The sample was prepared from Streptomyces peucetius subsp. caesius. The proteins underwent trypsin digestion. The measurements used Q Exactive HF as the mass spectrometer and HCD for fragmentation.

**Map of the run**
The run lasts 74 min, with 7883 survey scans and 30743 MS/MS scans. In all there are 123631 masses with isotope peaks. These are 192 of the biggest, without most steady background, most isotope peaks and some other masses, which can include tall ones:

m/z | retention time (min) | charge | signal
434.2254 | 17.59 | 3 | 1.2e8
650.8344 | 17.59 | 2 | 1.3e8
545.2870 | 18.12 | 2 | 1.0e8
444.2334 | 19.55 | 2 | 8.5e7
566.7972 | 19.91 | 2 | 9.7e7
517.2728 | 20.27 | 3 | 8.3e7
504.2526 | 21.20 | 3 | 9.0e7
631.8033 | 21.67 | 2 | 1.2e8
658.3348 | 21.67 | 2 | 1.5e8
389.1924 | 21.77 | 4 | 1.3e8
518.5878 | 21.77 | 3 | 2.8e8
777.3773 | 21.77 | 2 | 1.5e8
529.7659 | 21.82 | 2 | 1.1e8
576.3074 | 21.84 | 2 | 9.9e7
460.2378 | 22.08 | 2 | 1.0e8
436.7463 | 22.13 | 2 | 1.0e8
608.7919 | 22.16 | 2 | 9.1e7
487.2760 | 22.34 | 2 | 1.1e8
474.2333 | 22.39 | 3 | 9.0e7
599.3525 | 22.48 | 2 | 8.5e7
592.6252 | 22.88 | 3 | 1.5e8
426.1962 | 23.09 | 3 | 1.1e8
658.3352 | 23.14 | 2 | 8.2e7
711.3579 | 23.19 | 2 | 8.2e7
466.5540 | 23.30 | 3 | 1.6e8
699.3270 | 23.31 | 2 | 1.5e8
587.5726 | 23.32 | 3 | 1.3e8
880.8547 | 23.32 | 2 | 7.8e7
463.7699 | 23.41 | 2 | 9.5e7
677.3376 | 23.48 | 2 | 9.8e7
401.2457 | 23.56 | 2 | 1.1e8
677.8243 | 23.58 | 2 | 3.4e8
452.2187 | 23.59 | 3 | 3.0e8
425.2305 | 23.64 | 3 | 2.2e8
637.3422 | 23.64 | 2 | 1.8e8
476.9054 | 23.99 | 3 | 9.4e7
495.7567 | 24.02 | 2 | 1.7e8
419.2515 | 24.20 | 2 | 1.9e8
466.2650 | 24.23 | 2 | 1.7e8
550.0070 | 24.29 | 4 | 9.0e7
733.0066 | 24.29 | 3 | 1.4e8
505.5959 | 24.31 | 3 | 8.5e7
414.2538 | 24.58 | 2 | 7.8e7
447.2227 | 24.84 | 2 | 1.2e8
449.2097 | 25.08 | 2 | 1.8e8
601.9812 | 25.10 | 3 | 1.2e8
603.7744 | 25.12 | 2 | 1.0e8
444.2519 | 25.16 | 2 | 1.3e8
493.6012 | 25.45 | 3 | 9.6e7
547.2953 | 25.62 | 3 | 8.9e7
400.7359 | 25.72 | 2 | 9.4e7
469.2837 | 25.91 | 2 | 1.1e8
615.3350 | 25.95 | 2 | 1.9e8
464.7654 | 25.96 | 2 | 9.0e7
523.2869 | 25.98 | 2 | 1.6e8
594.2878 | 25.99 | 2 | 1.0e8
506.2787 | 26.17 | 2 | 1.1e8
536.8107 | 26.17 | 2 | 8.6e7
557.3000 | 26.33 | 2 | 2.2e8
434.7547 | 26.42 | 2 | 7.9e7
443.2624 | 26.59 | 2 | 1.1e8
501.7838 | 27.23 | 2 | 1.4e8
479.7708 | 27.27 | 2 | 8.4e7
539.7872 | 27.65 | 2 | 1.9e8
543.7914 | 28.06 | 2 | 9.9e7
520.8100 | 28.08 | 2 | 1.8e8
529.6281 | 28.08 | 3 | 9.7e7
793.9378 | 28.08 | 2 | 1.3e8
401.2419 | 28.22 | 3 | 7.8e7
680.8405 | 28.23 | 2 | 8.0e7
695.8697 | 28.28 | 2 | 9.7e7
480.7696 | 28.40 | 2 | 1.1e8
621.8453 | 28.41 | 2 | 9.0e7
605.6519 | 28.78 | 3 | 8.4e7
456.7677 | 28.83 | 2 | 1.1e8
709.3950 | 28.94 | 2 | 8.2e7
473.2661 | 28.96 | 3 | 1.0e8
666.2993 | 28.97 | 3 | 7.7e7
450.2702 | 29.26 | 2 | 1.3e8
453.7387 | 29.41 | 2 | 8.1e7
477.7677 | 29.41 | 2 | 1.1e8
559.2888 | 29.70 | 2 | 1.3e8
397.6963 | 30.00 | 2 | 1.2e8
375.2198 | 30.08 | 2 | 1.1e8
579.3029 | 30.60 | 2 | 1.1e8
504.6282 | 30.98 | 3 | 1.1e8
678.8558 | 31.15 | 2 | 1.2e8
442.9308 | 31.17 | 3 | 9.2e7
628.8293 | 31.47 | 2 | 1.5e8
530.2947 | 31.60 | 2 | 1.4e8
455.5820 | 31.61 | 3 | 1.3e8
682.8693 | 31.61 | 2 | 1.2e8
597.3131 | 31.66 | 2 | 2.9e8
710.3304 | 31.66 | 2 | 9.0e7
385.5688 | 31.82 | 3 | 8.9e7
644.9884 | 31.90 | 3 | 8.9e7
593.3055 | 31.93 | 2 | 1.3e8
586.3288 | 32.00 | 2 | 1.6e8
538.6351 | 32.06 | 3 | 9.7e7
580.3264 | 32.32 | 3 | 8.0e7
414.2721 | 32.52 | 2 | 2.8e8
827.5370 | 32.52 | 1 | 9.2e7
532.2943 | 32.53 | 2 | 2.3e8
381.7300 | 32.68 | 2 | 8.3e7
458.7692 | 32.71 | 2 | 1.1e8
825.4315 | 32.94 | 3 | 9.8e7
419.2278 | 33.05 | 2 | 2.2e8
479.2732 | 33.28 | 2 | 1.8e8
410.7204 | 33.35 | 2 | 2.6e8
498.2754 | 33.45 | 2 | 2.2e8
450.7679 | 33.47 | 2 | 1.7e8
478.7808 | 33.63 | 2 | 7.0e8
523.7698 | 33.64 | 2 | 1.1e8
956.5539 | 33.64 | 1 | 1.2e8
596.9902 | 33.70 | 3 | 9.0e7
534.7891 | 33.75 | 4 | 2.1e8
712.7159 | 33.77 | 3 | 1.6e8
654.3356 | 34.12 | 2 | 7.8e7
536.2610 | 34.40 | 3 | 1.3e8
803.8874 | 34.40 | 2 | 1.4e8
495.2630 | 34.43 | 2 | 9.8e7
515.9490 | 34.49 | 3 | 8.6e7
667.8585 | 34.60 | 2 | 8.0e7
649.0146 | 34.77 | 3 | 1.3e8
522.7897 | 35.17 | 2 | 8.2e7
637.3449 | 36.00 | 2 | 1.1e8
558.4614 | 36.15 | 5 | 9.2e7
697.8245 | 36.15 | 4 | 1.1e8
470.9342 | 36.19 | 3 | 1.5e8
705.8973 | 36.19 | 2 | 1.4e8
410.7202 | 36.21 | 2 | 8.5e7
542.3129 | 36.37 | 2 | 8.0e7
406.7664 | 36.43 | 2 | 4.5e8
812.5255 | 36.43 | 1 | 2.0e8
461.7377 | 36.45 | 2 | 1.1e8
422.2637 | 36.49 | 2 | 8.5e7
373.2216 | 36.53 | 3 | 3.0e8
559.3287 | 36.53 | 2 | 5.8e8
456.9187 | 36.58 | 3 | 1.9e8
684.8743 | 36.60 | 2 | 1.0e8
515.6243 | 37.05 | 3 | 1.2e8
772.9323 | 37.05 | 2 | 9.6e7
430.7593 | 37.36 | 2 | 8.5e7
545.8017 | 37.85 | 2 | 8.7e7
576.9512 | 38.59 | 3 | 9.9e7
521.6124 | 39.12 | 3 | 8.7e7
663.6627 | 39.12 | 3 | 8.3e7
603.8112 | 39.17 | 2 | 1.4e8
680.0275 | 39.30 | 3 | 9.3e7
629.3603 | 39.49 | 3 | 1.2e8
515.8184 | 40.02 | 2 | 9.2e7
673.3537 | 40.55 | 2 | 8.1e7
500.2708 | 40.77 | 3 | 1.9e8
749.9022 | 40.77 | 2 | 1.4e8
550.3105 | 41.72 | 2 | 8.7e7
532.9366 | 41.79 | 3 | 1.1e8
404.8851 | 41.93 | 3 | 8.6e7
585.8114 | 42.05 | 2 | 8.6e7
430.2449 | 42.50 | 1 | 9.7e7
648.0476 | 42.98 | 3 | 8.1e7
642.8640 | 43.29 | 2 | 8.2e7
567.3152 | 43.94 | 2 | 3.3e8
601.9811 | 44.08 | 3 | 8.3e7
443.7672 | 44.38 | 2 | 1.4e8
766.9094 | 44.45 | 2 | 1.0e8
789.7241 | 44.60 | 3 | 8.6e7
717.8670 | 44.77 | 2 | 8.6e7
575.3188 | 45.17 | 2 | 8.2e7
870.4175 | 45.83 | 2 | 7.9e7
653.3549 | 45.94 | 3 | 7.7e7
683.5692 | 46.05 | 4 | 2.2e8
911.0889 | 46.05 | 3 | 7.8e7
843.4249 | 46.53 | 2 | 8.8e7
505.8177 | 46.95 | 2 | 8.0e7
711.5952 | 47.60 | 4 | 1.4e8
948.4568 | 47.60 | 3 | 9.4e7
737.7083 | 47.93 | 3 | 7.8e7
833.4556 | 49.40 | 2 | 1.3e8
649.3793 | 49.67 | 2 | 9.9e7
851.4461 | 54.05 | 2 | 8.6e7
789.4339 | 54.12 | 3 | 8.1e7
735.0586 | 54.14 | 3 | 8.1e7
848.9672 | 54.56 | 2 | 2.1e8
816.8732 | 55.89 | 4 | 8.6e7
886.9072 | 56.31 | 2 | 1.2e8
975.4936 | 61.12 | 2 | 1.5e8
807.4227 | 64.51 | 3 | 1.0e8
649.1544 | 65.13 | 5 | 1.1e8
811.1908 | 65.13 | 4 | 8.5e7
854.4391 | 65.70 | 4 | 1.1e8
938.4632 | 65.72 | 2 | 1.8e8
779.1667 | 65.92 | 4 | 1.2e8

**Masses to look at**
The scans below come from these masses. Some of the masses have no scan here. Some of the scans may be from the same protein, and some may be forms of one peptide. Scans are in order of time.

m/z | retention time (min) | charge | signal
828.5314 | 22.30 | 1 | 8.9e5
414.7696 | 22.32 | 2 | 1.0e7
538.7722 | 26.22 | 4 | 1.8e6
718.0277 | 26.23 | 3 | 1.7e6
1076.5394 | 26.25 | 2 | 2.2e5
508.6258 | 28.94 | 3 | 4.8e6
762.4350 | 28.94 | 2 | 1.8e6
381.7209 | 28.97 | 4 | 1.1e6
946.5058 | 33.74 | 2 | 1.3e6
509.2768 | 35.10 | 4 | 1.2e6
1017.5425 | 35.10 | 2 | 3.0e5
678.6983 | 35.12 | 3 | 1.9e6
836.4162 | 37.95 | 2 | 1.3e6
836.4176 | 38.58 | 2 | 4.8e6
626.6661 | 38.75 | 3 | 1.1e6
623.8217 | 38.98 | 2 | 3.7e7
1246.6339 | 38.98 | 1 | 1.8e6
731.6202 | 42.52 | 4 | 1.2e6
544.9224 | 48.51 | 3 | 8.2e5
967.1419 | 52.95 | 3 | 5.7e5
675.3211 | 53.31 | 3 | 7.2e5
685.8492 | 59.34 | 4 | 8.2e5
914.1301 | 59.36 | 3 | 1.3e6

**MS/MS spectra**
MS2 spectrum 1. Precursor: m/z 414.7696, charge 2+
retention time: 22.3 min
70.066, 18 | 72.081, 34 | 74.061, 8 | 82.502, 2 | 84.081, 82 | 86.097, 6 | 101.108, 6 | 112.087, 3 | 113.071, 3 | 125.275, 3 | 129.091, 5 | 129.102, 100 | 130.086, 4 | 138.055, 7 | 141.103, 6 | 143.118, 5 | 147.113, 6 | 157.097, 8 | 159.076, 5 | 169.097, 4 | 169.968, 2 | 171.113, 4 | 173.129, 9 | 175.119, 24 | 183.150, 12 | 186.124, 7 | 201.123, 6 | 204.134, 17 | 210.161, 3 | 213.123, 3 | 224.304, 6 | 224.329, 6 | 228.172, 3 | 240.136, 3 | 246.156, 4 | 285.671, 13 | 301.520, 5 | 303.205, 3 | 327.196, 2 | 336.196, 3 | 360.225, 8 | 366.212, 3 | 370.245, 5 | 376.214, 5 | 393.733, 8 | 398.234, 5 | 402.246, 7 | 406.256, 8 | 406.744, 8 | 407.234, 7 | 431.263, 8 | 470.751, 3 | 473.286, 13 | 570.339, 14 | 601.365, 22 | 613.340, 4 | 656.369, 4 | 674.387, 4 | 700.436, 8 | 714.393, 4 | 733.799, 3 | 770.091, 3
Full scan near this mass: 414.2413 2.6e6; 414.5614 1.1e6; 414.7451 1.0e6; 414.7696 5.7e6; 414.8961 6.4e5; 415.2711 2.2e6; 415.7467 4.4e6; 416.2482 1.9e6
ID: KVGIAGVGK, 99%
Fragment matches:
70.066, 18 ? | 72.081, 34 immonium V | 74.061, 8 ? | 82.502, 2 ? | 84.081, 82 immonium K-NH3 | 86.097, 6 immonium L/I | 101.108, 6 a1 | 112.087, 3 ? | 113.071, 3 ? | 125.275, 3 ? | 129.091, 5 ? | 129.102, 100 y1-H2O | 130.086, 4 y1-NH3 | 138.055, 7 ? | 141.103, 6 ? | 143.118, 5 ? | 147.113, 6 y1 | 157.097, 8 ? | 159.076, 5 ? | 169.097, 4 ? | 169.968, 2 ? | 171.113, 4 ? | 173.129, 9 ? | 175.119, 24 ? | 183.150, 12 ? | 186.124, 7 y2-H2O | 201.123, 6 ? | 204.134, 17 y2 | 210.161, 3 b2-H2O | 213.123, 3 ? | 224.304, 6 ? | 224.329, 6 ? | 228.172, 3 b2 | 240.136, 3 ? | 246.156, 4 ? | 285.671, 13 ? | 301.520, 5 ? | 303.205, 3 y3 | 327.196, 2 ? | 336.196, 3 ? | 360.225, 8 y4 | 366.212, 3 ? | 370.245, 5 ? | 376.214, 5 ? | 393.733, 8 ? | 398.234, 5 ? | 402.246, 7 ? | 406.256, 8 prec-NH3²⁺ | 406.744, 8 ? | 407.234, 7 ? | 431.263, 8 y5 | 470.751, 3 ? | 473.286, 13 ? | 570.339, 14 ? | 601.365, 22 y7 | 613.340, 4 ? | 656.369, 4 ? | 674.387, 4 ? | 700.436, 8 y8 | 714.393, 4 ? | 733.799, 3 ? | 770.091, 3 ?

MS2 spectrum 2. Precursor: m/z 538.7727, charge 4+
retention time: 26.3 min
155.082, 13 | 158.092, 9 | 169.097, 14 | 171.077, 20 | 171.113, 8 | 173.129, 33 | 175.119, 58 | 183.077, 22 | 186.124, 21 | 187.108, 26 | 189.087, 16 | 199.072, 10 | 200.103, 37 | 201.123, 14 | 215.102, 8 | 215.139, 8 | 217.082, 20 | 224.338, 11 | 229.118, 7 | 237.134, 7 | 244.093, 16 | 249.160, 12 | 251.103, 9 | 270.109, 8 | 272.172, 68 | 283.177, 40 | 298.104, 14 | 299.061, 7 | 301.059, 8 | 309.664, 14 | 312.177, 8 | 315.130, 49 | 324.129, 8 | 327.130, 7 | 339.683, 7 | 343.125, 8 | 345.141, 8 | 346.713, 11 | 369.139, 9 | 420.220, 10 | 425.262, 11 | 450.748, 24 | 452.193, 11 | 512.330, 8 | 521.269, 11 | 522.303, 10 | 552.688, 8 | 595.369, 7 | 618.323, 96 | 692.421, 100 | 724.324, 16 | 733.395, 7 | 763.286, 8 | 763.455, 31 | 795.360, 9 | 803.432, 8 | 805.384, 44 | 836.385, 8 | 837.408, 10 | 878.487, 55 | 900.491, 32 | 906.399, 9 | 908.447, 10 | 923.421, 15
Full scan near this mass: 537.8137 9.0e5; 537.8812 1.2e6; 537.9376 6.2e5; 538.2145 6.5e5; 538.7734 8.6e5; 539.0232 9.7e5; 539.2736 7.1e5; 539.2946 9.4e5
ID: TDQAPRPEDEIPGKPTSASR, 90%
From: Acyl-CoA thioesterase (OGH68_13870, A0ABY6I919)
Fragment matches:
155.082, 13 ? | 158.092, 9 y1-NH3 | 169.097, 14 ? | 171.077, 20 ? | 171.113, 8 ? | 173.129, 33 ? | 175.119, 58 y1 | 183.077, 22 ? | 186.124, 21 ? | 187.108, 26 ? | 189.087, 16 a2 | 199.072, 10 b2-H2O | 200.103, 37 ? | 201.123, 14 ? | 215.102, 8 ? | 215.139, 8 ? | 217.082, 20 b2 | 224.338, 11 ? | 229.118, 7 ? | 237.134, 7 ? | 244.093, 16 ? | 249.160, 12 ? | 251.103, 9 ? | 270.109, 8 ? | 272.172, 68 ? | 283.177, 40 internal PGK | 298.104, 14 ? | 299.061, 7 ? | 301.059, 8 ? | 309.664, 14 y6²⁺ | 312.177, 8 ? | 315.130, 49 internal DQA | 324.129, 8 ? | 327.130, 7 b3-H2O | 339.683, 7 ? | 343.125, 8 ? | 345.141, 8 b3 | 346.713, 11 ? | 369.139, 9 ? | 420.220, 10 y4 | 425.262, 11 ? | 450.748, 24 y9²⁺ | 452.193, 11 ? | 512.330, 8 ? | 521.269, 11 y5 | 522.303, 10 ? | 552.688, 8 ? | 595.369, 7 ? | 618.323, 96 y6 | 692.421, 100 ? | 724.324, 16 internal PRPEDE | 733.395, 7 ? | 763.286, 8 ? | 763.455, 31 ? | 795.360, 9 ? | 803.432, 8 y8 | 805.384, 44 ? | 836.385, 8 ? | 837.408, 10 ? | 878.487, 55 ? | 900.491, 32 y9 | 906.399, 9 ? | 908.447, 10 ? | 923.421, 15 ?

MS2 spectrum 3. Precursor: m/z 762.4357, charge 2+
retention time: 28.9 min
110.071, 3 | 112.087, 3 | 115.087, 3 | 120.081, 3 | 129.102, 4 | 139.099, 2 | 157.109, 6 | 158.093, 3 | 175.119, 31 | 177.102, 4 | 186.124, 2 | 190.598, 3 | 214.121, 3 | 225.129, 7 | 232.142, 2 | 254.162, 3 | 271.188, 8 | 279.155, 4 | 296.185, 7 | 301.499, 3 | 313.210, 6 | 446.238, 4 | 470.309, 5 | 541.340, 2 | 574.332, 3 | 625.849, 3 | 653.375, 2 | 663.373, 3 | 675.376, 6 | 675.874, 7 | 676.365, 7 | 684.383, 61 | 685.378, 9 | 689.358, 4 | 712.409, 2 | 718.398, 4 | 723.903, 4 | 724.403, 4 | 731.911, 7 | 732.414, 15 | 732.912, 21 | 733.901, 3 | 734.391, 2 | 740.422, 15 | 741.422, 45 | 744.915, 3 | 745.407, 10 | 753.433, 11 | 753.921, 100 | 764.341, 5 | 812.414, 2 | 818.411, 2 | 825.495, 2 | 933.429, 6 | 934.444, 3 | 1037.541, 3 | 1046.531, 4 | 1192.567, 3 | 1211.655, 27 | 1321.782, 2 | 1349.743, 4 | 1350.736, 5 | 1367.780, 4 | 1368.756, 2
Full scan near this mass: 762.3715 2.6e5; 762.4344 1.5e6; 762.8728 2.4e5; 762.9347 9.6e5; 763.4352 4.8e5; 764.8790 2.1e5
ID: RRPGMTIGNAPVVR, 99%
Fragment matches:
110.071, 3 ? | 112.087, 3 immonium R-NH3 | 115.087, 3 ? | 120.081, 3 ? | 129.102, 4 ? | 139.099, 2 ? | 157.109, 6 y1-H2O | 158.093, 3 y1-NH3 | 175.119, 31 y1 | 177.102, 4 ? | 186.124, 2 ? | 190.598, 3 ? | 214.121, 3 ? | 225.129, 7 ? | 232.142, 2 ? | 254.162, 3 internal RP | 271.188, 8 ? | 279.155, 4 ? | 296.185, 7 b2-NH3 | 301.499, 3 ? | 313.210, 6 b2 | 446.238, 4 ? | 470.309, 5 y4 | 541.340, 2 y5 | 574.332, 3 ? | 625.849, 3 b12²⁺ | 653.375, 2 ? | 663.373, 3 ? | 675.376, 6 b13²⁺ | 675.874, 7 y13-NH3²⁺ | 676.365, 7 ? | 684.383, 61 y13²⁺ | 685.378, 9 ? | 689.358, 4 ? | 712.409, 2 y7 | 718.398, 4 ? | 723.903, 4 ? | 724.403, 4 ? | 731.911, 7 ? | 732.414, 15 ? | 732.912, 21 ? | 733.901, 3 ? | 734.391, 2 ? | 740.422, 15 ? | 741.422, 45 ? | 744.915, 3 ? | 745.407, 10 ? | 753.433, 11 prec-H2O²⁺ | 753.921, 100 prec-NH3²⁺ | 764.341, 5 ? | 812.414, 2 ? | 818.411, 2 ? | 825.495, 2 y8 | 933.429, 6 ? | 934.444, 3 ? | 1037.541, 3 b10-NH3 | 1046.531, 4 ? | 1192.567, 3 ? | 1211.655, 27 y12 | 1321.782, 2 ? | 1349.743, 4 b13 | 1350.736, 5 y13-NH3 | 1367.780, 4 ? | 1368.756, 2 ?

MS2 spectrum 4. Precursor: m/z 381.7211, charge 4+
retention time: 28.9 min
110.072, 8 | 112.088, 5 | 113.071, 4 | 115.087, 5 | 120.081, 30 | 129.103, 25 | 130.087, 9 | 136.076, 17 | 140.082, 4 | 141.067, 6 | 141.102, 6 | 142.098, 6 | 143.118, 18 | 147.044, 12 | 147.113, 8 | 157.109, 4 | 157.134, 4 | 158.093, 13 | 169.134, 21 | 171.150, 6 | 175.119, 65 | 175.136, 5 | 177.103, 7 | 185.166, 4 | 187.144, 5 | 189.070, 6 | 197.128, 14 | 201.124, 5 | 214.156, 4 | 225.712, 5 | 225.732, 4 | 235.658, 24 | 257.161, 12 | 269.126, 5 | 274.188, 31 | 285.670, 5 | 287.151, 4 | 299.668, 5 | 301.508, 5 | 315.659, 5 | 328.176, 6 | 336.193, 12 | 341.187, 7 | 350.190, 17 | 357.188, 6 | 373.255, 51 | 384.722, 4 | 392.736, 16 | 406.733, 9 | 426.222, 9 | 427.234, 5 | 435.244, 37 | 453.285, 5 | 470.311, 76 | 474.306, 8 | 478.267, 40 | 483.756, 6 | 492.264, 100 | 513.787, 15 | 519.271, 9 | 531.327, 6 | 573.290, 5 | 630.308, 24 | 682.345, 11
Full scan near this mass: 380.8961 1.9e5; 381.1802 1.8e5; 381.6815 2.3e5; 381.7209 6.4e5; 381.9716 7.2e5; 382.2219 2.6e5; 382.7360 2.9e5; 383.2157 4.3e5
ID: RRPGMTIGNAPVVR, 99%
Fragment matches:
110.072, 8 ? | 112.088, 5 immonium R-NH3 | 113.071, 4 ? | 115.087, 5 ? | 120.081, 30 ? | 129.103, 25 ? | 130.087, 9 ? | 136.076, 17 ? | 140.082, 4 ? | 141.067, 6 ? | 141.102, 6 ? | 142.098, 6 ? | 143.118, 18 ? | 147.044, 12 ? | 147.113, 8 ? | 157.109, 4 b2²⁺ | 157.134, 4 ? | 158.093, 13 y1-NH3 | 169.134, 21 internal PV-CO | 171.150, 6 ? | 175.119, 65 y1 | 175.136, 5 ? | 177.103, 7 ? | 185.166, 4 ? | 187.144, 5 ? | 189.070, 6 internal GM | 197.128, 14 internal PV | 201.124, 5 ? | 214.156, 4 ? | 225.712, 5 ? | 225.732, 4 ? | 235.658, 24 y4²⁺ | 257.161, 12 y2-NH3 | 269.126, 5 ? | 274.188, 31 y2 | 285.670, 5 ? | 287.151, 4 ? | 299.668, 5 b5²⁺ | 301.508, 5 ? | 315.659, 5 ? | 328.176, 6 ? | 336.193, 12 ? | 341.187, 7 b6-H2O²⁺ | 350.190, 17 b6²⁺ | 357.188, 6 ? | 373.255, 51 y3 | 384.722, 4 ? | 392.736, 16 ? | 406.733, 9 b7²⁺ | 426.222, 9 ? | 427.234, 5 ? | 435.244, 37 b8²⁺ | 453.285, 5 y4-NH3 | 470.311, 76 y4 | 474.306, 8 ? | 478.267, 40 ? | 483.756, 6 b9-NH3²⁺ | 492.264, 100 b9²⁺ | 513.787, 15 ? | 519.271, 9 b10-NH3²⁺ | 531.327, 6 ? | 573.290, 5 ? | 630.308, 24 ? | 682.345, 11 b6-NH3

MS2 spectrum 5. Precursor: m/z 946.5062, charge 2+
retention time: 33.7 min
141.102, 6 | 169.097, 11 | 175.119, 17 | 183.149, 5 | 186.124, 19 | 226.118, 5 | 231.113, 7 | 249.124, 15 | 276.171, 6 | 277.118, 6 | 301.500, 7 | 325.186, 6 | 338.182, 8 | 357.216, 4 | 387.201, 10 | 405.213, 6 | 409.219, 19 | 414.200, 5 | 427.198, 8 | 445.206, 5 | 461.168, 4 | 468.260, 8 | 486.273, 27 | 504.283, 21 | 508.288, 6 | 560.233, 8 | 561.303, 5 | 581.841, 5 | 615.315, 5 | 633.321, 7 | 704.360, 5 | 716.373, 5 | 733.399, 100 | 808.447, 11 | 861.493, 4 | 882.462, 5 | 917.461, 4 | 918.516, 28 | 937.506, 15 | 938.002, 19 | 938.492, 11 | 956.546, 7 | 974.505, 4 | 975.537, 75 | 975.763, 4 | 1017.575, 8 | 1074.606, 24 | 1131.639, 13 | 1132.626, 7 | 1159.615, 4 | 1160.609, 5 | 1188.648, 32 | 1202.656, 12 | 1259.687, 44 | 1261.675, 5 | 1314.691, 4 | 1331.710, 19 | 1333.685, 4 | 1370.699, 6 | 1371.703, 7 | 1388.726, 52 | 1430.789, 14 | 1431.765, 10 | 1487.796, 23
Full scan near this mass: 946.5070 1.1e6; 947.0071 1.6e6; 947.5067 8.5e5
ID: HINRLRPGDTVEVETR, 45%
From: Class E sortase (OGH68_12975, A0ABY6I631), if the peptide is right
Fragment matches:
141.102, 6 ? | 169.097, 11 ? | 175.119, 17 y1 | 183.149, 5 ? | 186.124, 19 ? | 226.118, 5 ? | 231.113, 7 ? | 249.124, 15 ? | 276.171, 6 y2 | 277.118, 6 ? | 301.500, 7 ? | 325.186, 6 ? | 338.182, 8 ? | 357.216, 4 ? | 387.201, 10 y3-H2O | 405.213, 6 y3 | 409.219, 19 ? | 414.200, 5 ? | 427.198, 8 ? | 445.206, 5 ? | 461.168, 4 ? | 468.260, 8 ? | 486.273, 27 y4-H2O | 504.283, 21 y4 | 508.288, 6 ? | 560.233, 8 ? | 561.303, 5 ? | 581.841, 5 ? | 615.315, 5 y5-H2O | 633.321, 7 y5 | 704.360, 5 ? | 716.373, 5 ? | 733.399, 100 ? | 808.447, 11 ? | 861.493, 4 ? | 882.462, 5 ? | 917.461, 4 ? | 918.516, 28 ? | 937.506, 15 prec-H2O²⁺ | 938.002, 19 prec-NH3²⁺ | 938.492, 11 ? | 956.546, 7 ? | 974.505, 4 ? | 975.537, 75 ? | 975.763, 4 ? | 1017.575, 8 ? | 1074.606, 24 ? | 1131.639, 13 ? | 1132.626, 7 a10 | 1159.615, 4 ? | 1160.609, 5 b10 | 1188.648, 32 ? | 1202.656, 12 ? | 1259.687, 44 b11 | 1261.675, 5 ? | 1314.691, 4 ? | 1331.710, 19 ? | 1333.685, 4 ? | 1370.699, 6 ? | 1371.703, 7 y12 | 1388.726, 52 b12 | 1430.789, 14 ? | 1431.765, 10 ? | 1487.796, 23 b13

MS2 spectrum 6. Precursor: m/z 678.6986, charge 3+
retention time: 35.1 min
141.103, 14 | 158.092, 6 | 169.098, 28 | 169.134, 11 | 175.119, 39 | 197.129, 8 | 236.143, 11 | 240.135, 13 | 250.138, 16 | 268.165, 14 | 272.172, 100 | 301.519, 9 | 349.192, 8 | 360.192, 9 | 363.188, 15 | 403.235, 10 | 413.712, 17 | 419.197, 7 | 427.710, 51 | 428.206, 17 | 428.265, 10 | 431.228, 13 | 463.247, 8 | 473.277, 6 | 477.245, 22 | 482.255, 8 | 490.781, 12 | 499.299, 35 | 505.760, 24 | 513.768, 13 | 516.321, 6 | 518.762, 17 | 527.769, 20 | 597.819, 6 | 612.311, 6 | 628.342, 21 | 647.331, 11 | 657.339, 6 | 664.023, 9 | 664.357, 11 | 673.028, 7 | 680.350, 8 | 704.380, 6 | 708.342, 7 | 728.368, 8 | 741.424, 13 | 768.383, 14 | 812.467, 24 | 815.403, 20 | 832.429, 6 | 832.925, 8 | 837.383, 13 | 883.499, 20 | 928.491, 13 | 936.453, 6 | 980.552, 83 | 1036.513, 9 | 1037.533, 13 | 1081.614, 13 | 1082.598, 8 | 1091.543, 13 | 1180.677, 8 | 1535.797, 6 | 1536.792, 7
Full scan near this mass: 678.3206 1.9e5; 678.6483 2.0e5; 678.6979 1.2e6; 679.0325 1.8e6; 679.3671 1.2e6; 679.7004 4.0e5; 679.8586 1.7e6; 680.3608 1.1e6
ID: RRGEPEEVTPAALEAGPVR, 99%
From: Sensory transduction protein RegX3 (OGH68_16630, A0ABY6I7Q9)
Fragment matches:
141.103, 14 internal PA-CO | 158.092, 6 y1-NH3 | 169.098, 28 internal PA | 169.134, 11 internal PV-CO | 175.119, 39 y1 | 197.129, 8 internal PV | 236.143, 11 ? | 240.135, 13 internal PAA | 250.138, 16 b4²⁺ | 268.165, 14 ? | 272.172, 100 ? | 301.519, 9 ? | 349.192, 8 ? | 360.192, 9 ? | 363.188, 15 b6²⁺ | 403.235, 10 ? | 413.712, 17 ? | 419.197, 7 b7-NH3²⁺ | 427.710, 51 b7²⁺ | 428.206, 17 ? | 428.265, 10 y4 | 431.228, 13 ? | 463.247, 8 ? | 473.277, 6 ? | 477.245, 22 b8²⁺ | 482.255, 8 b4-NH3 | 490.781, 12 y10²⁺ | 499.299, 35 y5 | 505.760, 24 ? | 513.768, 13 ? | 516.321, 6 ? | 518.762, 17 b9-H2O²⁺ | 527.769, 20 b9²⁺ | 597.819, 6 ? | 612.311, 6 ? | 628.342, 21 y6 | 647.331, 11 b12²⁺ | 657.339, 6 ? | 664.023, 9 ? | 664.357, 11 ? | 673.028, 7 prec-NH3³⁺ | 680.350, 8 ? | 704.380, 6 ? | 708.342, 7 b6-NH3 | 728.368, 8 ? | 741.424, 13 y7 | 768.383, 14 b14²⁺ | 812.467, 24 y8 | 815.403, 20 ? | 832.429, 6 b16²⁺ | 832.925, 8 y16²⁺ | 837.383, 13 b7-NH3 | 883.499, 20 y9 | 928.491, 13 ? | 936.453, 6 b8-NH3 | 980.552, 83 y10 | 1036.513, 9 b9-H2O | 1037.533, 13 ? | 1081.614, 13 y11 | 1082.598, 8 ? | 1091.543, 13 ? | 1180.677, 8 y12 | 1535.797, 6 b14 | 1536.792, 7 b14 M+1

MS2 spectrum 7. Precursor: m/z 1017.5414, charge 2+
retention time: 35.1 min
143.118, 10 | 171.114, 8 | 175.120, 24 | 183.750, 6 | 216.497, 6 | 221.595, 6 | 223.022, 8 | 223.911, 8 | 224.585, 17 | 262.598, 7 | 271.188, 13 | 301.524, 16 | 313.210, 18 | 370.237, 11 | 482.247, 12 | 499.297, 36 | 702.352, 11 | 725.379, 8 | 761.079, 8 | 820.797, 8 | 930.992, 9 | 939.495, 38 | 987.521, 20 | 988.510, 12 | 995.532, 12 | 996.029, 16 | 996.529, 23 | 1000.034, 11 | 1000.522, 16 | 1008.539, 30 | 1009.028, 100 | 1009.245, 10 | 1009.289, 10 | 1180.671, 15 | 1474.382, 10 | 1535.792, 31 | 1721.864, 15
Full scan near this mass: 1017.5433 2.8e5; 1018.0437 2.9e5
The same neutral mass as scan 6, at another charge and at about the same time. The peaks in common include that scan's b14, y1, y5 and y12.
ID: RRGEPEEVTPAALEAGPVR, 90%
From: Sensory transduction protein RegX3 (OGH68_16630, A0ABY6I7Q9)
Fragment matches:
143.118, 10 ? | 171.114, 8 ? | 175.120, 24 y1 | 183.750, 6 ? | 216.497, 6 ? | 221.595, 6 ? | 223.022, 8 ? | 223.911, 8 ? | 224.585, 17 ? | 262.598, 7 ? | 271.188, 13 ? | 301.524, 16 ? | 313.210, 18 b2 | 370.237, 11 b3 | 482.247, 12 b4-NH3 | 499.297, 36 y5 | 702.352, 11 ? | 725.379, 8 b6 | 761.079, 8 ? | 820.797, 8 ? | 930.992, 9 y18-NH3²⁺ | 939.495, 38 y18²⁺ | 987.521, 20 ? | 988.510, 12 ? | 995.532, 12 ? | 996.029, 16 ? | 996.529, 23 ? | 1000.034, 11 ? | 1000.522, 16 ? | 1008.539, 30 prec-H2O²⁺ | 1009.028, 100 prec-NH3²⁺ | 1009.245, 10 ? | 1009.289, 10 ? | 1180.671, 15 y12 | 1474.382, 10 ? | 1535.792, 31 b14 | 1721.864, 15 y17

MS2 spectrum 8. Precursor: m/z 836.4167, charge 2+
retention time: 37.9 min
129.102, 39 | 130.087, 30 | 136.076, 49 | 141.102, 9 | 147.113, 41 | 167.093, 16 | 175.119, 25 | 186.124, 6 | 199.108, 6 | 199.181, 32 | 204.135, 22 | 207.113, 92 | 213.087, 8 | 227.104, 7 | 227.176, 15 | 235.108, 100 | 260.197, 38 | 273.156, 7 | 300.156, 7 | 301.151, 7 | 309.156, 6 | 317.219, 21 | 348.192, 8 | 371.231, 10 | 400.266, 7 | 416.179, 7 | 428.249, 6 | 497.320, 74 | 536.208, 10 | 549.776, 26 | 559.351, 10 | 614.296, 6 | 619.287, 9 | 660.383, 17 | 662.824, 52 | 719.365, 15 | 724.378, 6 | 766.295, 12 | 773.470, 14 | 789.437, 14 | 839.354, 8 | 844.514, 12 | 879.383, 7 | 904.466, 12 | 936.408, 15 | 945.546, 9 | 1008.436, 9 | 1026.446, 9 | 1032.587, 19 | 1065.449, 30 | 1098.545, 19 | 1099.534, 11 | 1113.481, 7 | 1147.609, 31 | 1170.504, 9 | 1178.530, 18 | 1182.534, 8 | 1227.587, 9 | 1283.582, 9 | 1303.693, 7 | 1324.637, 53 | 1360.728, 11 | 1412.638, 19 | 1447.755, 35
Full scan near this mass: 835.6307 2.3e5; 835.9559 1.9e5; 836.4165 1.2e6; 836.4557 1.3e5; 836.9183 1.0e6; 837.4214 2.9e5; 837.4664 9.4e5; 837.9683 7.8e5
ID: AYLPEH[Carbamidomethyl]DTEGLEIK, 75%
Fragment matches:
129.102, 39 y1-H2O | 130.087, 30 y1-NH3 | 136.076, 49 immonium Y | 141.102, 9 ? | 147.113, 41 y1 | 167.093, 16 ? | 175.119, 25 ? | 186.124, 6 ? | 199.108, 6 internal PE-CO | 199.181, 32 ? | 204.135, 22 ? | 207.113, 92 a2 | 213.087, 8 ? | 227.104, 7 internal PE | 227.176, 15 ? | 235.108, 100 b2 | 260.197, 38 y2 | 273.156, 7 ? | 300.156, 7 internal EGL | 301.151, 7 ? | 309.156, 6 ? | 317.219, 21 ? | 348.192, 8 b3 | 371.231, 10 y3-H2O | 400.266, 7 ? | 416.179, 7 ? | 428.249, 6 ? | 497.320, 74 ? | 536.208, 10 internal PEH[Carbamidomethyl]D | 549.776, 26 y9²⁺ | 559.351, 10 y5 | 614.296, 6 y10²⁺ | 619.287, 9 ? | 660.383, 17 ? | 662.824, 52 y11²⁺ | 719.365, 15 y12²⁺ | 724.378, 6 ? | 766.295, 12 ? | 773.470, 14 ? | 789.437, 14 y7 | 839.354, 8 ? | 844.514, 12 ? | 879.383, 7 ? | 904.466, 12 y8 | 936.408, 15 ? | 945.546, 9 ? | 1008.436, 9 ? | 1026.446, 9 ? | 1032.587, 19 ? | 1065.449, 30 ? | 1098.545, 19 y9 | 1099.534, 11 ? | 1113.481, 7 b9 | 1147.609, 31 ? | 1170.504, 9 b10 | 1178.530, 18 ? | 1182.534, 8 ? | 1227.587, 9 y10 | 1283.582, 9 b11 | 1303.693, 7 ? | 1324.637, 53 y11 | 1360.728, 11 ? | 1412.638, 19 b12 | 1447.755, 35 ?

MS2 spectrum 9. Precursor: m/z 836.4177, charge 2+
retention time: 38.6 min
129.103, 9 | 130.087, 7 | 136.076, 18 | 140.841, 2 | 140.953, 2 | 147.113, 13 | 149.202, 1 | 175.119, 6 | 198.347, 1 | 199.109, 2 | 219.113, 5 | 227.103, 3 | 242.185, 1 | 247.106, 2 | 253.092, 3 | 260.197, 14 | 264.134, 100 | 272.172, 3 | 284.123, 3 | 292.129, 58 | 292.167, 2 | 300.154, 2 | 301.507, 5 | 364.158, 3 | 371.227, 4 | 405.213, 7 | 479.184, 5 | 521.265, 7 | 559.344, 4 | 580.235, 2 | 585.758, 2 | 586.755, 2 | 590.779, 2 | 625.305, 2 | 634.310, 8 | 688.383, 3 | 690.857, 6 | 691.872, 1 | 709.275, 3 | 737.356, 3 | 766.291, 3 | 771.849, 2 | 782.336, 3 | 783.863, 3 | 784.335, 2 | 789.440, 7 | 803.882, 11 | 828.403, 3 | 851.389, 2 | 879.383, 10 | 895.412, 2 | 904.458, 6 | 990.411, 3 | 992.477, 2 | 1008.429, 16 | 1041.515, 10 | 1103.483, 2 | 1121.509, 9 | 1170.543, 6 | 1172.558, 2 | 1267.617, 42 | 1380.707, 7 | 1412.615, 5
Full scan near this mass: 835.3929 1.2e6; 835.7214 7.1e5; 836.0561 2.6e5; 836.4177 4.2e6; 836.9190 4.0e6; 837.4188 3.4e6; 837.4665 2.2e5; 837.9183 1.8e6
ID: [Carbamidomethyl]-AYLPEHDTEGLEIK, 65%
Fragment matches:
129.103, 9 y1-H2O | 130.087, 7 y1-NH3 | 136.076, 18 immonium Y | 140.841, 2 ? | 140.953, 2 ? | 147.113, 13 y1 | 149.202, 1 ? | 175.119, 6 ? | 198.347, 1 ? | 199.109, 2 internal PE-CO | 219.113, 5 ? | 227.103, 3 internal PE | 242.185, 1 y2-H2O | 247.106, 2 ? | 253.092, 3 internal HD | 260.197, 14 y2 | 264.134, 100 a2 | 272.172, 3 ? | 284.123, 3 ? | 292.129, 58 b2 | 292.167, 2 ? | 300.154, 2 internal EGL | 301.507, 5 ? | 364.158, 3 internal PEH | 371.227, 4 y3-H2O | 405.213, 7 b3 | 479.184, 5 internal PEHD | 521.265, 7 y9²⁺ | 559.344, 4 y5 | 580.235, 2 internal PEHDT | 585.758, 2 b10²⁺ | 586.755, 2 ? | 590.779, 2 ? | 625.305, 2 y11-H2O²⁺ | 634.310, 8 y11²⁺ | 688.383, 3 y6 | 690.857, 6 y12²⁺ | 691.872, 1 ? | 709.275, 3 internal PEHDTE | 737.356, 3 ? | 766.291, 3 ? | 771.849, 2 ? | 782.336, 3 ? | 783.863, 3 ? | 784.335, 2 ? | 789.440, 7 y7 | 803.882, 11 ? | 828.403, 3 ? | 851.389, 2 ? | 879.383, 10 ? | 895.412, 2 ? | 904.458, 6 y8 | 990.411, 3 ? | 992.477, 2 ? | 1008.429, 16 ? | 1041.515, 10 y9 | 1103.483, 2 ? | 1121.509, 9 ? | 1170.543, 6 y10 | 1172.558, 2 ? | 1267.617, 42 y11 | 1380.707, 7 y12 | 1412.615, 5 b12

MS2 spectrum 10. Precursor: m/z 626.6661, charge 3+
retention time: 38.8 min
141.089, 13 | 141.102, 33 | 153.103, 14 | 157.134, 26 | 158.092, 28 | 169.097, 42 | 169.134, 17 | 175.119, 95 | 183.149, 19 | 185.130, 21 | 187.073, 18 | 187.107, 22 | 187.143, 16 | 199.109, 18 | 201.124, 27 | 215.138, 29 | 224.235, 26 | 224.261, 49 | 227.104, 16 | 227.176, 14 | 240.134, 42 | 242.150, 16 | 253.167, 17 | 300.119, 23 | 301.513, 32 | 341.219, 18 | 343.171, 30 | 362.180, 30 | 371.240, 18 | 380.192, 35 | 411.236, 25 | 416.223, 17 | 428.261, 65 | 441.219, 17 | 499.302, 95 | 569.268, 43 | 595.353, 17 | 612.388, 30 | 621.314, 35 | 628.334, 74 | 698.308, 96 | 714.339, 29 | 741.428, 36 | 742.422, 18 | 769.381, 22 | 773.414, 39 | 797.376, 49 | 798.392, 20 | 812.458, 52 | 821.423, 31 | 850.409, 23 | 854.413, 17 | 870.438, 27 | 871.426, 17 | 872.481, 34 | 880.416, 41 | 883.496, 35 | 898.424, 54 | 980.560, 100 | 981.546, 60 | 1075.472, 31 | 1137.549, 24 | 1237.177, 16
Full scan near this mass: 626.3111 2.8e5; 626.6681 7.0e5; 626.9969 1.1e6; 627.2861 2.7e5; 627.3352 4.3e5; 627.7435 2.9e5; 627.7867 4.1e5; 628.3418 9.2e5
Against scan 6, this peptide measures about 156.10 Da lighter. The peaks in common include that scan's y1, y4, y5, y6, y7, y8, y9 and y10.
ID: RGEPEEVTPAALEAGPVR, 99%
From: Sensory transduction protein RegX3 (OGH68_16630, A0ABY6I7Q9)
Fragment matches:
141.089, 13 ? | 141.102, 33 internal PA-CO | 153.103, 14 ? | 157.134, 26 internal AL-CO | 158.092, 28 y1-NH3 | 169.097, 42 internal PA | 169.134, 17 ? | 175.119, 95 y1 | 183.149, 19 ? | 185.130, 21 internal AL | 187.073, 18 internal GE | 187.107, 22 ? | 187.143, 16 ? | 199.109, 18 internal TP | 201.124, 27 internal VT | 215.138, 29 ? | 224.235, 26 ? | 224.261, 49 ? | 227.104, 16 internal EP | 227.176, 14 ? | 240.134, 42 internal PAA | 242.150, 16 ? | 253.167, 17 ? | 300.119, 23 ? | 301.513, 32 ? | 341.219, 18 ? | 343.171, 30 b3 | 362.180, 30 ? | 371.240, 18 y3 | 380.192, 35 ? | 411.236, 25 y4-NH3 | 416.223, 17 ? | 428.261, 65 y4 | 441.219, 17 ? | 499.302, 95 y5 | 569.268, 43 b5 | 595.353, 17 ? | 612.388, 30 ? | 621.314, 35 ? | 628.334, 74 y6 | 698.308, 96 b6 | 714.339, 29 ? | 741.428, 36 y7 | 742.422, 18 ? | 769.381, 22 a7 | 773.414, 39 ? | 797.376, 49 b7 | 798.392, 20 ? | 812.458, 52 y8 | 821.423, 31 ? | 850.409, 23 ? | 854.413, 17 ? | 870.438, 27 ? | 871.426, 17 ? | 872.481, 34 ? | 880.416, 41 b8-H2O | 883.496, 35 y9 | 898.424, 54 b8 | 980.560, 100 y10 | 981.546, 60 ? | 1075.472, 31 ? | 1137.549, 24 b11 | 1237.177, 16 ?

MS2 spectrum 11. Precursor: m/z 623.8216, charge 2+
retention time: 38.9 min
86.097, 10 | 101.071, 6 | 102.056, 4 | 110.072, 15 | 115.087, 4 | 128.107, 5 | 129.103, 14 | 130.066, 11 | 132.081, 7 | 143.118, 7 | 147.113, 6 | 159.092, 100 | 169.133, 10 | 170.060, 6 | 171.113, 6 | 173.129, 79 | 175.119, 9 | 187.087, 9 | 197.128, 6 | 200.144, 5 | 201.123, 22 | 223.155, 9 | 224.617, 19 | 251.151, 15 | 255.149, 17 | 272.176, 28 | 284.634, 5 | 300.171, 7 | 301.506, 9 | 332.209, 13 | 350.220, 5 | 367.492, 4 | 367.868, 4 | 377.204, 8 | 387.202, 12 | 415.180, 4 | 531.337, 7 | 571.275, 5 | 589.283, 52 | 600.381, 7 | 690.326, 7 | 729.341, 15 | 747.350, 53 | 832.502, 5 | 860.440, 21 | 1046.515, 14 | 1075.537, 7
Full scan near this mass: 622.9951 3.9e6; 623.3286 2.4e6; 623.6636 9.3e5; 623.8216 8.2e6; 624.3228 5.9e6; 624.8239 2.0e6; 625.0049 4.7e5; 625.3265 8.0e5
ID: TVWLGTPDTEK, 99%
Fragment matches:
86.097, 10 immonium L/I | 101.071, 6 ? | 102.056, 4 immonium E | 110.072, 15 ? | 115.087, 4 ? | 128.107, 5 ? | 129.103, 14 y1-H2O | 130.066, 11 ? | 132.081, 7 ? | 143.118, 7 internal LG-CO | 147.113, 6 y1 | 159.092, 100 immonium W | 169.133, 10 ? | 170.060, 6 ? | 171.113, 6 internal LG | 173.129, 79 a2 | 175.119, 9 ? | 187.087, 9 ? | 197.128, 6 ? | 200.144, 5 ? | 201.123, 22 b2 | 223.155, 9 ? | 224.617, 19 ? | 251.151, 15 ? | 255.149, 17 ? | 272.176, 28 internal WL-CO | 284.634, 5 ? | 300.171, 7 internal WL | 301.506, 9 ? | 332.209, 13 ? | 350.220, 5 ? | 367.492, 4 ? | 367.868, 4 ? | 377.204, 8 y3 | 387.202, 12 b3 | 415.180, 4 internal TPDT | 531.337, 7 ? | 571.275, 5 y5-H2O | 589.283, 52 y5 | 600.381, 7 ? | 690.326, 7 y6 | 729.341, 15 y7-H2O | 747.350, 53 y7 | 832.502, 5 ? | 860.440, 21 y8 | 1046.515, 14 y9 | 1075.537, 7 ?

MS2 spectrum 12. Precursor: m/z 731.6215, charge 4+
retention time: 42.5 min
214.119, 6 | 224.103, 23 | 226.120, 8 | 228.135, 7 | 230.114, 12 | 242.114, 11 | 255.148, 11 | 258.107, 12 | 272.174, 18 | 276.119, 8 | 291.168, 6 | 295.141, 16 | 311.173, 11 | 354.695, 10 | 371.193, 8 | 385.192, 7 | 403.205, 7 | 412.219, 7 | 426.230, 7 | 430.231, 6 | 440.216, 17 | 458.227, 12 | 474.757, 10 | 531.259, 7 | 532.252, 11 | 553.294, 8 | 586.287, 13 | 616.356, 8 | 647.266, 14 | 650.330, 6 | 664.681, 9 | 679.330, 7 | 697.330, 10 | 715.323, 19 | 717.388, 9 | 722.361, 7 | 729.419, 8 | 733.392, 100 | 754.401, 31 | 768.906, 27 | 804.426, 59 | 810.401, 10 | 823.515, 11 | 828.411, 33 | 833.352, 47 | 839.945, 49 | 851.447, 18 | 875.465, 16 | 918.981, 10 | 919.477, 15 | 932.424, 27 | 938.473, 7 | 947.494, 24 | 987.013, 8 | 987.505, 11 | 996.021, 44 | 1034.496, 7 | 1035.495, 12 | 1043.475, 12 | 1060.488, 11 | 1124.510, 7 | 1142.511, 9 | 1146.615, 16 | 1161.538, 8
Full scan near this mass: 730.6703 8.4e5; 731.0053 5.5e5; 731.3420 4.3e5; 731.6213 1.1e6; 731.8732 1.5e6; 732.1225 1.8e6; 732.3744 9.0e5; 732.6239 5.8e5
ID: none found

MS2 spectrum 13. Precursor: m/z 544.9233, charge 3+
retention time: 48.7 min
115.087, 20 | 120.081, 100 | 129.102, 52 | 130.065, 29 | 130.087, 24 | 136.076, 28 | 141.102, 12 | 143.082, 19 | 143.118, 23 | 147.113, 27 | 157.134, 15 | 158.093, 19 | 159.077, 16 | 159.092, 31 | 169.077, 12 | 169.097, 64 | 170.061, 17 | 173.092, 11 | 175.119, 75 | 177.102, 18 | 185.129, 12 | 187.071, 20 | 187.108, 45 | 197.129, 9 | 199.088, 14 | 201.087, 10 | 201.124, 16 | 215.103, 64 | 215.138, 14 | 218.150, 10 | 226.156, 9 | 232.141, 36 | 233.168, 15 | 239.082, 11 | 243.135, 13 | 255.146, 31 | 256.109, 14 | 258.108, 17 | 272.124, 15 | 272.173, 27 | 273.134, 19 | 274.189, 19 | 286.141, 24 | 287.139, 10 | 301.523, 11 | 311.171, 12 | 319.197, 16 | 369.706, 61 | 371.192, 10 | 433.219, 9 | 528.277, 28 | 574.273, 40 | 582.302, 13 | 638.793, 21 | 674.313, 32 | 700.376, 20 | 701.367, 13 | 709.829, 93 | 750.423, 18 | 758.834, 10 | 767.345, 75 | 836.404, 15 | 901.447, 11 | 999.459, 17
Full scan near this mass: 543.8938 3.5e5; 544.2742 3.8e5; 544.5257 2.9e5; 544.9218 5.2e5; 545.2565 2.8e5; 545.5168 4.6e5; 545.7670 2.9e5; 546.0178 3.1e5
ID: VDAAEMYDRYFPR, 99%
Fragment matches:
115.087, 20 internal AA-CO | 120.081, 100 immonium F | 129.102, 52 ? | 130.065, 29 ? | 130.087, 24 ? | 136.076, 28 immonium Y | 141.102, 12 ? | 143.082, 19 internal AA | 143.118, 23 ? | 147.113, 27 ? | 157.134, 15 ? | 158.093, 19 y1-NH3 | 159.077, 16 internal DA-CO | 159.092, 31 ? | 169.077, 12 ? | 169.097, 64 ? | 170.061, 17 ? | 173.092, 11 internal AE-CO | 175.119, 75 y1 | 177.102, 18 ? | 185.129, 12 ? | 187.071, 20 internal DA | 187.108, 45 a2 | 197.129, 9 ? | 199.088, 14 ? | 201.087, 10 internal AE | 201.124, 16 ? | 215.103, 64 b2 | 215.138, 14 ? | 218.150, 10 ? | 226.156, 9 ? | 232.141, 36 ? | 233.168, 15 ? | 239.082, 11 ? | 243.135, 13 ? | 255.146, 31 y2-NH3 | 256.109, 14 ? | 258.108, 17 internal DAA | 272.124, 15 internal AAE | 272.173, 27 y2 | 273.134, 19 ? | 274.189, 19 ? | 286.141, 24 b3 | 287.139, 10 ? | 301.523, 11 ? | 311.171, 12 ? | 319.197, 16 ? | 369.706, 61 y5²⁺ | 371.192, 10 ? | 433.219, 9 ? | 528.277, 28 ? | 574.273, 40 y8²⁺ | 582.302, 13 y4 | 638.793, 21 y9²⁺ | 674.313, 32 y10²⁺ | 700.376, 20 ? | 701.367, 13 ? | 709.829, 93 y11²⁺ | 750.423, 18 ? | 758.834, 10 y12-NH3²⁺ | 767.345, 75 y12²⁺ | 836.404, 15 y6-NH3 | 901.447, 11 ? | 999.459, 17 ?

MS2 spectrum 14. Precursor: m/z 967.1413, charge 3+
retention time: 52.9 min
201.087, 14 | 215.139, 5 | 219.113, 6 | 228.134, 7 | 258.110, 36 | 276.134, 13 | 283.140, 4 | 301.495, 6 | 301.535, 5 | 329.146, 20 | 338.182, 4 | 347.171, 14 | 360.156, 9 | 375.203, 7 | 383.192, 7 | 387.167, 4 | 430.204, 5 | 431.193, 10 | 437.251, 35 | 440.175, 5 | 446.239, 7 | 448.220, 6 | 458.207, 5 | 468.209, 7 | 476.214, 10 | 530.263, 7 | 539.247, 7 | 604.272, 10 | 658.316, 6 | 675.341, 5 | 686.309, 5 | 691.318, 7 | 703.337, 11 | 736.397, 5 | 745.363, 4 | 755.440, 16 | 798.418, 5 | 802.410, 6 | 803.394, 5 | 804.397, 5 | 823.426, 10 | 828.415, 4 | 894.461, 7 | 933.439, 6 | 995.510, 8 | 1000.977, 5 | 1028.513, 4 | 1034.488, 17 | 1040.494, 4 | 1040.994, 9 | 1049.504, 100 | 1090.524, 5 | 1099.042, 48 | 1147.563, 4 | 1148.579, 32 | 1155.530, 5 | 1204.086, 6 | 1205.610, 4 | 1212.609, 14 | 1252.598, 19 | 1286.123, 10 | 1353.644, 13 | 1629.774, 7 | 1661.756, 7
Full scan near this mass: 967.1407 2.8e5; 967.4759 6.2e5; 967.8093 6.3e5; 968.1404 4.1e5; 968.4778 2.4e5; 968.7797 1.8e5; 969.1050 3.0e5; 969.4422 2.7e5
ID: AGEAFQVVPSQRFETPC[Carbamidomethyl]TASALDVYR, 99%
Fragment matches:
201.087, 14 internal EA | 215.139, 5 ? | 219.113, 6 internal AF | 228.134, 7 internal QV | 258.110, 36 b3 | 276.134, 13 internal FQ | 283.140, 4 ? | 301.495, 6 ? | 301.535, 5 ? | 329.146, 20 b4 | 338.182, 4 y2 | 347.171, 14 internal AFQ | 360.156, 9 ? | 375.203, 7 internal FQV | 383.192, 7 ? | 387.167, 4 ? | 430.204, 5 ? | 431.193, 10 ? | 437.251, 35 y3 | 440.175, 5 ? | 446.239, 7 internal AFQV | 448.220, 6 a5 | 458.207, 5 b5-H2O | 468.209, 7 ? | 476.214, 10 b5 | 530.263, 7 ? | 539.247, 7 ? | 604.272, 10 b6 | 658.316, 6 ? | 675.341, 5 a7 | 686.309, 5 b7-NH3 | 691.318, 7 ? | 703.337, 11 b7 | 736.397, 5 y6 | 745.363, 4 internal PSQRFE | 755.440, 16 ? | 798.418, 5 ? | 802.410, 6 b8 | 803.394, 5 ? | 804.397, 5 ? | 823.426, 10 y7 | 828.415, 4 ? | 894.461, 7 y8 | 933.439, 6 ? | 995.510, 8 y9 | 1000.977, 5 y17²⁺ | 1028.513, 4 ? | 1034.488, 17 ? | 1040.494, 4 y18-H2O²⁺ | 1040.994, 9 y18-NH3²⁺ | 1049.504, 100 y18²⁺ | 1090.524, 5 y19-NH3²⁺ | 1099.042, 48 y19²⁺ | 1147.563, 4 ? | 1148.579, 32 y20²⁺ | 1155.530, 5 y10 | 1204.086, 6 y21-NH3²⁺ | 1205.610, 4 ? | 1212.609, 14 y21²⁺ | 1252.598, 19 y11 | 1286.123, 10 y22²⁺ | 1353.644, 13 y12 | 1629.774, 7 y14 | 1661.756, 7 ?

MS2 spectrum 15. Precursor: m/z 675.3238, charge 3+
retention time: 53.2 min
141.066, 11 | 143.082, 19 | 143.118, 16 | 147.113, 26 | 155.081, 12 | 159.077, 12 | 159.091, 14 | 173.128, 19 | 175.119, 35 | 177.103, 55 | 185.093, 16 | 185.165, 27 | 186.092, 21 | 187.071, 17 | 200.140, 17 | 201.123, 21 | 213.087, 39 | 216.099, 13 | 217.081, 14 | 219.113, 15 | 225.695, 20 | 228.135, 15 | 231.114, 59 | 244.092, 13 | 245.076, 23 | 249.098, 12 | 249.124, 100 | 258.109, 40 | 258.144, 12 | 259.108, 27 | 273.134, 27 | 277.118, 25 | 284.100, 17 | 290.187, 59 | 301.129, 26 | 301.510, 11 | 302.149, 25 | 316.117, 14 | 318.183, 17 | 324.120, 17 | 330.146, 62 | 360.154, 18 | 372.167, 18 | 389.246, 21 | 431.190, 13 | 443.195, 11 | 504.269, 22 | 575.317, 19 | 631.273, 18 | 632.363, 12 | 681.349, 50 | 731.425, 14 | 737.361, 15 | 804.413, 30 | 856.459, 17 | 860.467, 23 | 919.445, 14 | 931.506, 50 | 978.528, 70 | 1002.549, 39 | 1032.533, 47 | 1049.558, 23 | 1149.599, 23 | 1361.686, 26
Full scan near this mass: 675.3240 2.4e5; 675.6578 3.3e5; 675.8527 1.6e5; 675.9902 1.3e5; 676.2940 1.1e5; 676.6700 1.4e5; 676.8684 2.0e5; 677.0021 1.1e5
ID: EFAADEPDFAAEVKDLEK, 99%
Fragment matches:
141.066, 11 ? | 143.082, 19 ? | 143.118, 16 ? | 147.113, 26 y1 | 155.081, 12 ? | 159.077, 12 ? | 159.091, 14 ? | 173.128, 19 ? | 175.119, 35 ? | 177.103, 55 ? | 185.093, 16 ? | 185.165, 27 ? | 186.092, 21 ? | 187.071, 17 ? | 200.140, 17 ? | 201.123, 21 ? | 213.087, 39 ? | 216.099, 13 ? | 217.081, 14 ? | 219.113, 15 ? | 225.695, 20 ? | 228.135, 15 ? | 231.114, 59 ? | 244.092, 13 ? | 245.076, 23 ? | 249.098, 12 ? | 249.124, 100 a2 | 258.109, 40 internal AAD | 258.144, 12 y2-H2O | 259.108, 27 b2-H2O | 273.134, 27 ? | 277.118, 25 b2 | 284.100, 17 ? | 290.187, 59 ? | 301.129, 26 ? | 301.510, 11 ? | 302.149, 25 ? | 316.117, 14 ? | 318.183, 17 ? | 324.120, 17 ? | 330.146, 62 b3-H2O | 360.154, 18 internal PDF | 372.167, 18 ? | 389.246, 21 y3 | 431.190, 13 internal PDFA | 443.195, 11 ? | 504.269, 22 y4 | 575.317, 19 y10²⁺ | 631.273, 18 internal PDFAAE | 632.363, 12 y5 | 681.349, 50 y12²⁺ | 731.425, 14 y6 | 737.361, 15 y13-NH3²⁺ | 804.413, 30 ? | 856.459, 17 ? | 860.467, 23 y7 | 919.445, 14 ? | 931.506, 50 y8 | 978.528, 70 ? | 1002.549, 39 y9 | 1032.533, 47 ? | 1049.558, 23 ? | 1149.599, 23 y10 | 1361.686, 26 y12

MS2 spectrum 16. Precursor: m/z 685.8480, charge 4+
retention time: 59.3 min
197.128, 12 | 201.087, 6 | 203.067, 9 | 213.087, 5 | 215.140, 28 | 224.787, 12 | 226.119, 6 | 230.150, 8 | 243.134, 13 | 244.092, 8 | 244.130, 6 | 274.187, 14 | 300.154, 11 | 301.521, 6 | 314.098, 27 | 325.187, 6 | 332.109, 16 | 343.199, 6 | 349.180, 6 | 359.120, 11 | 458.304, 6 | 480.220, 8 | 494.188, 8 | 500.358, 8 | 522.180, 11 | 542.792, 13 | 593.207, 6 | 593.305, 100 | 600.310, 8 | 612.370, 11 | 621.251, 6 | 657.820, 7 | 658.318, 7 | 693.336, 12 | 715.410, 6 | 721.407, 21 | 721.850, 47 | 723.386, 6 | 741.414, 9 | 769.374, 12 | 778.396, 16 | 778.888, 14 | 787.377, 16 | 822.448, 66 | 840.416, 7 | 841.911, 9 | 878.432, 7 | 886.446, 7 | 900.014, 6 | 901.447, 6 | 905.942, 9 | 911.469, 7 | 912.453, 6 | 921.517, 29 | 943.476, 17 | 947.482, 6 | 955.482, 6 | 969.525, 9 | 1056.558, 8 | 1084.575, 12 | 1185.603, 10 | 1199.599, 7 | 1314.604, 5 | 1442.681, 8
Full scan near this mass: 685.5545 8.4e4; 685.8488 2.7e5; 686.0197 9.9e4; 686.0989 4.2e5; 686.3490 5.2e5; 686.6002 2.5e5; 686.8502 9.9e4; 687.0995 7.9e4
ID: DSEIDKVVGLEIGADDYVTKPFSSR, 99%
From: Sensory transduction protein RegX3 (OGH68_16630, A0ABY6I7Q9)
Fragment matches:
197.128, 12 ? | 201.087, 6 ? | 203.067, 9 b2 | 213.087, 5 ? | 215.140, 28 internal EI-CO | 224.787, 12 ? | 226.119, 6 ? | 230.150, 8 internal TK | 243.134, 13 internal EI | 244.092, 8 internal GAD | 244.130, 6 internal DK | 274.187, 14 ? | 300.154, 11 internal GLE | 301.521, 6 ? | 314.098, 27 b3-H2O | 325.187, 6 ? | 332.109, 16 b3 | 343.199, 6 internal DKV | 349.180, 6 y3 | 359.120, 11 internal GADD | 458.304, 6 ? | 480.220, 8 ? | 494.188, 8 ? | 500.358, 8 ? | 522.180, 11 ? | 542.792, 13 y9²⁺ | 593.207, 6 ? | 593.305, 100 y5 | 600.310, 8 y10²⁺ | 612.370, 11 ? | 621.251, 6 ? | 657.820, 7 y11²⁺ | 658.318, 7 y11²⁺ M+1 | 693.336, 12 y12²⁺ | 715.410, 6 ? | 721.407, 21 y6 | 721.850, 47 y13²⁺ | 723.386, 6 ? | 741.414, 9 ? | 769.374, 12 b7-H2O | 778.396, 16 y14²⁺ | 778.888, 14 ? | 787.377, 16 b7 | 822.448, 66 y7 | 840.416, 7 ? | 841.911, 9 ? | 878.432, 7 ? | 886.446, 7 b8 | 900.014, 6 ? | 901.447, 6 ? | 905.942, 9 ? | 911.469, 7 ? | 912.453, 6 ? | 921.517, 29 y8 | 943.476, 17 b9 | 947.482, 6 ? | 955.482, 6 ? | 969.525, 9 ? | 1056.558, 8 b10 | 1084.575, 12 y9 | 1185.603, 10 b11 | 1199.599, 7 y10 | 1314.604, 5 ? | 1442.681, 8 y13

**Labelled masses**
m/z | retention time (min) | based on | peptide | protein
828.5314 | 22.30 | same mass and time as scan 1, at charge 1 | KVGIAGVGK | -
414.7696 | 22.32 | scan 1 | KVGIAGVGK | -
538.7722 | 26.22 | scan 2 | TDQAPRPEDEIPGKPTSASR | Acyl-CoA thioesterase (A0ABY6I919)
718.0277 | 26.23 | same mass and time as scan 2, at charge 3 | TDQAPRPEDEIPGKPTSASR | Acyl-CoA thioesterase (A0ABY6I919)
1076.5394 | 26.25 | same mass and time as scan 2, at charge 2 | TDQAPRPEDEIPGKPTSASR | Acyl-CoA thioesterase (A0ABY6I919)
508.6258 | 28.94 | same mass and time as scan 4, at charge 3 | RRPGMTIGNAPVVR | -
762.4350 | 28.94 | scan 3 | RRPGMTIGNAPVVR | -
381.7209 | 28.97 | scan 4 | RRPGMTIGNAPVVR | -
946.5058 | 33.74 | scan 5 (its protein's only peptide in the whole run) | HINRLRPGDTVEVETR (only a guess) | Class E sortase (A0ABY6I631), if the peptide is right (rests on one peptide)
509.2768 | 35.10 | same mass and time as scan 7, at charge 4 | RRGEPEEVTPAALEAGPVR | Sensory transduction protein RegX3 (A0ABY6I7Q9)
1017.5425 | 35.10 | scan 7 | RRGEPEEVTPAALEAGPVR | Sensory transduction protein RegX3 (A0ABY6I7Q9)
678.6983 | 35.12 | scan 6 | RRGEPEEVTPAALEAGPVR | Sensory transduction protein RegX3 (A0ABY6I7Q9)
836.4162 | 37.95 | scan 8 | AYLPEH[Carbamidomethyl]DTEGLEIK (uncertain) | -
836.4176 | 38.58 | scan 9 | [Carbamidomethyl]-AYLPEHDTEGLEIK (uncertain) | -
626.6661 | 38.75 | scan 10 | RGEPEEVTPAALEAGPVR | Sensory transduction protein RegX3 (A0ABY6I7Q9)
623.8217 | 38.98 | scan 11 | TVWLGTPDTEK | -
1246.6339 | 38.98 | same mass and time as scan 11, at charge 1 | TVWLGTPDTEK | -
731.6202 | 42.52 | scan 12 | unknown | -
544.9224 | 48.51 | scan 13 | VDAAEMYDRYFPR | -
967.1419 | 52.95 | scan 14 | AGEAFQVVPSQRFETPC[Carbamidomethyl]TASALDVYR | -
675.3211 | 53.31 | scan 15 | EFAADEPDFAAEVKDLEK | -
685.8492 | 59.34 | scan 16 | DSEIDKVVGLEIGADDYVTKPFSSR | Sensory transduction protein RegX3 (A0ABY6I7Q9)
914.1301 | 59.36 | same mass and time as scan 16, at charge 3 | DSEIDKVVGLEIGADDYVTKPFSSR | Sensory transduction protein RegX3 (A0ABY6I7Q9)

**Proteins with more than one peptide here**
- Scans 6, 7, 10 and 16: 3 peptides of Sensory transduction protein RegX3 (OGH68_16630, A0ABY6I7Q9). These scans cover residues 82-106 and 118-136 of its 226 residues.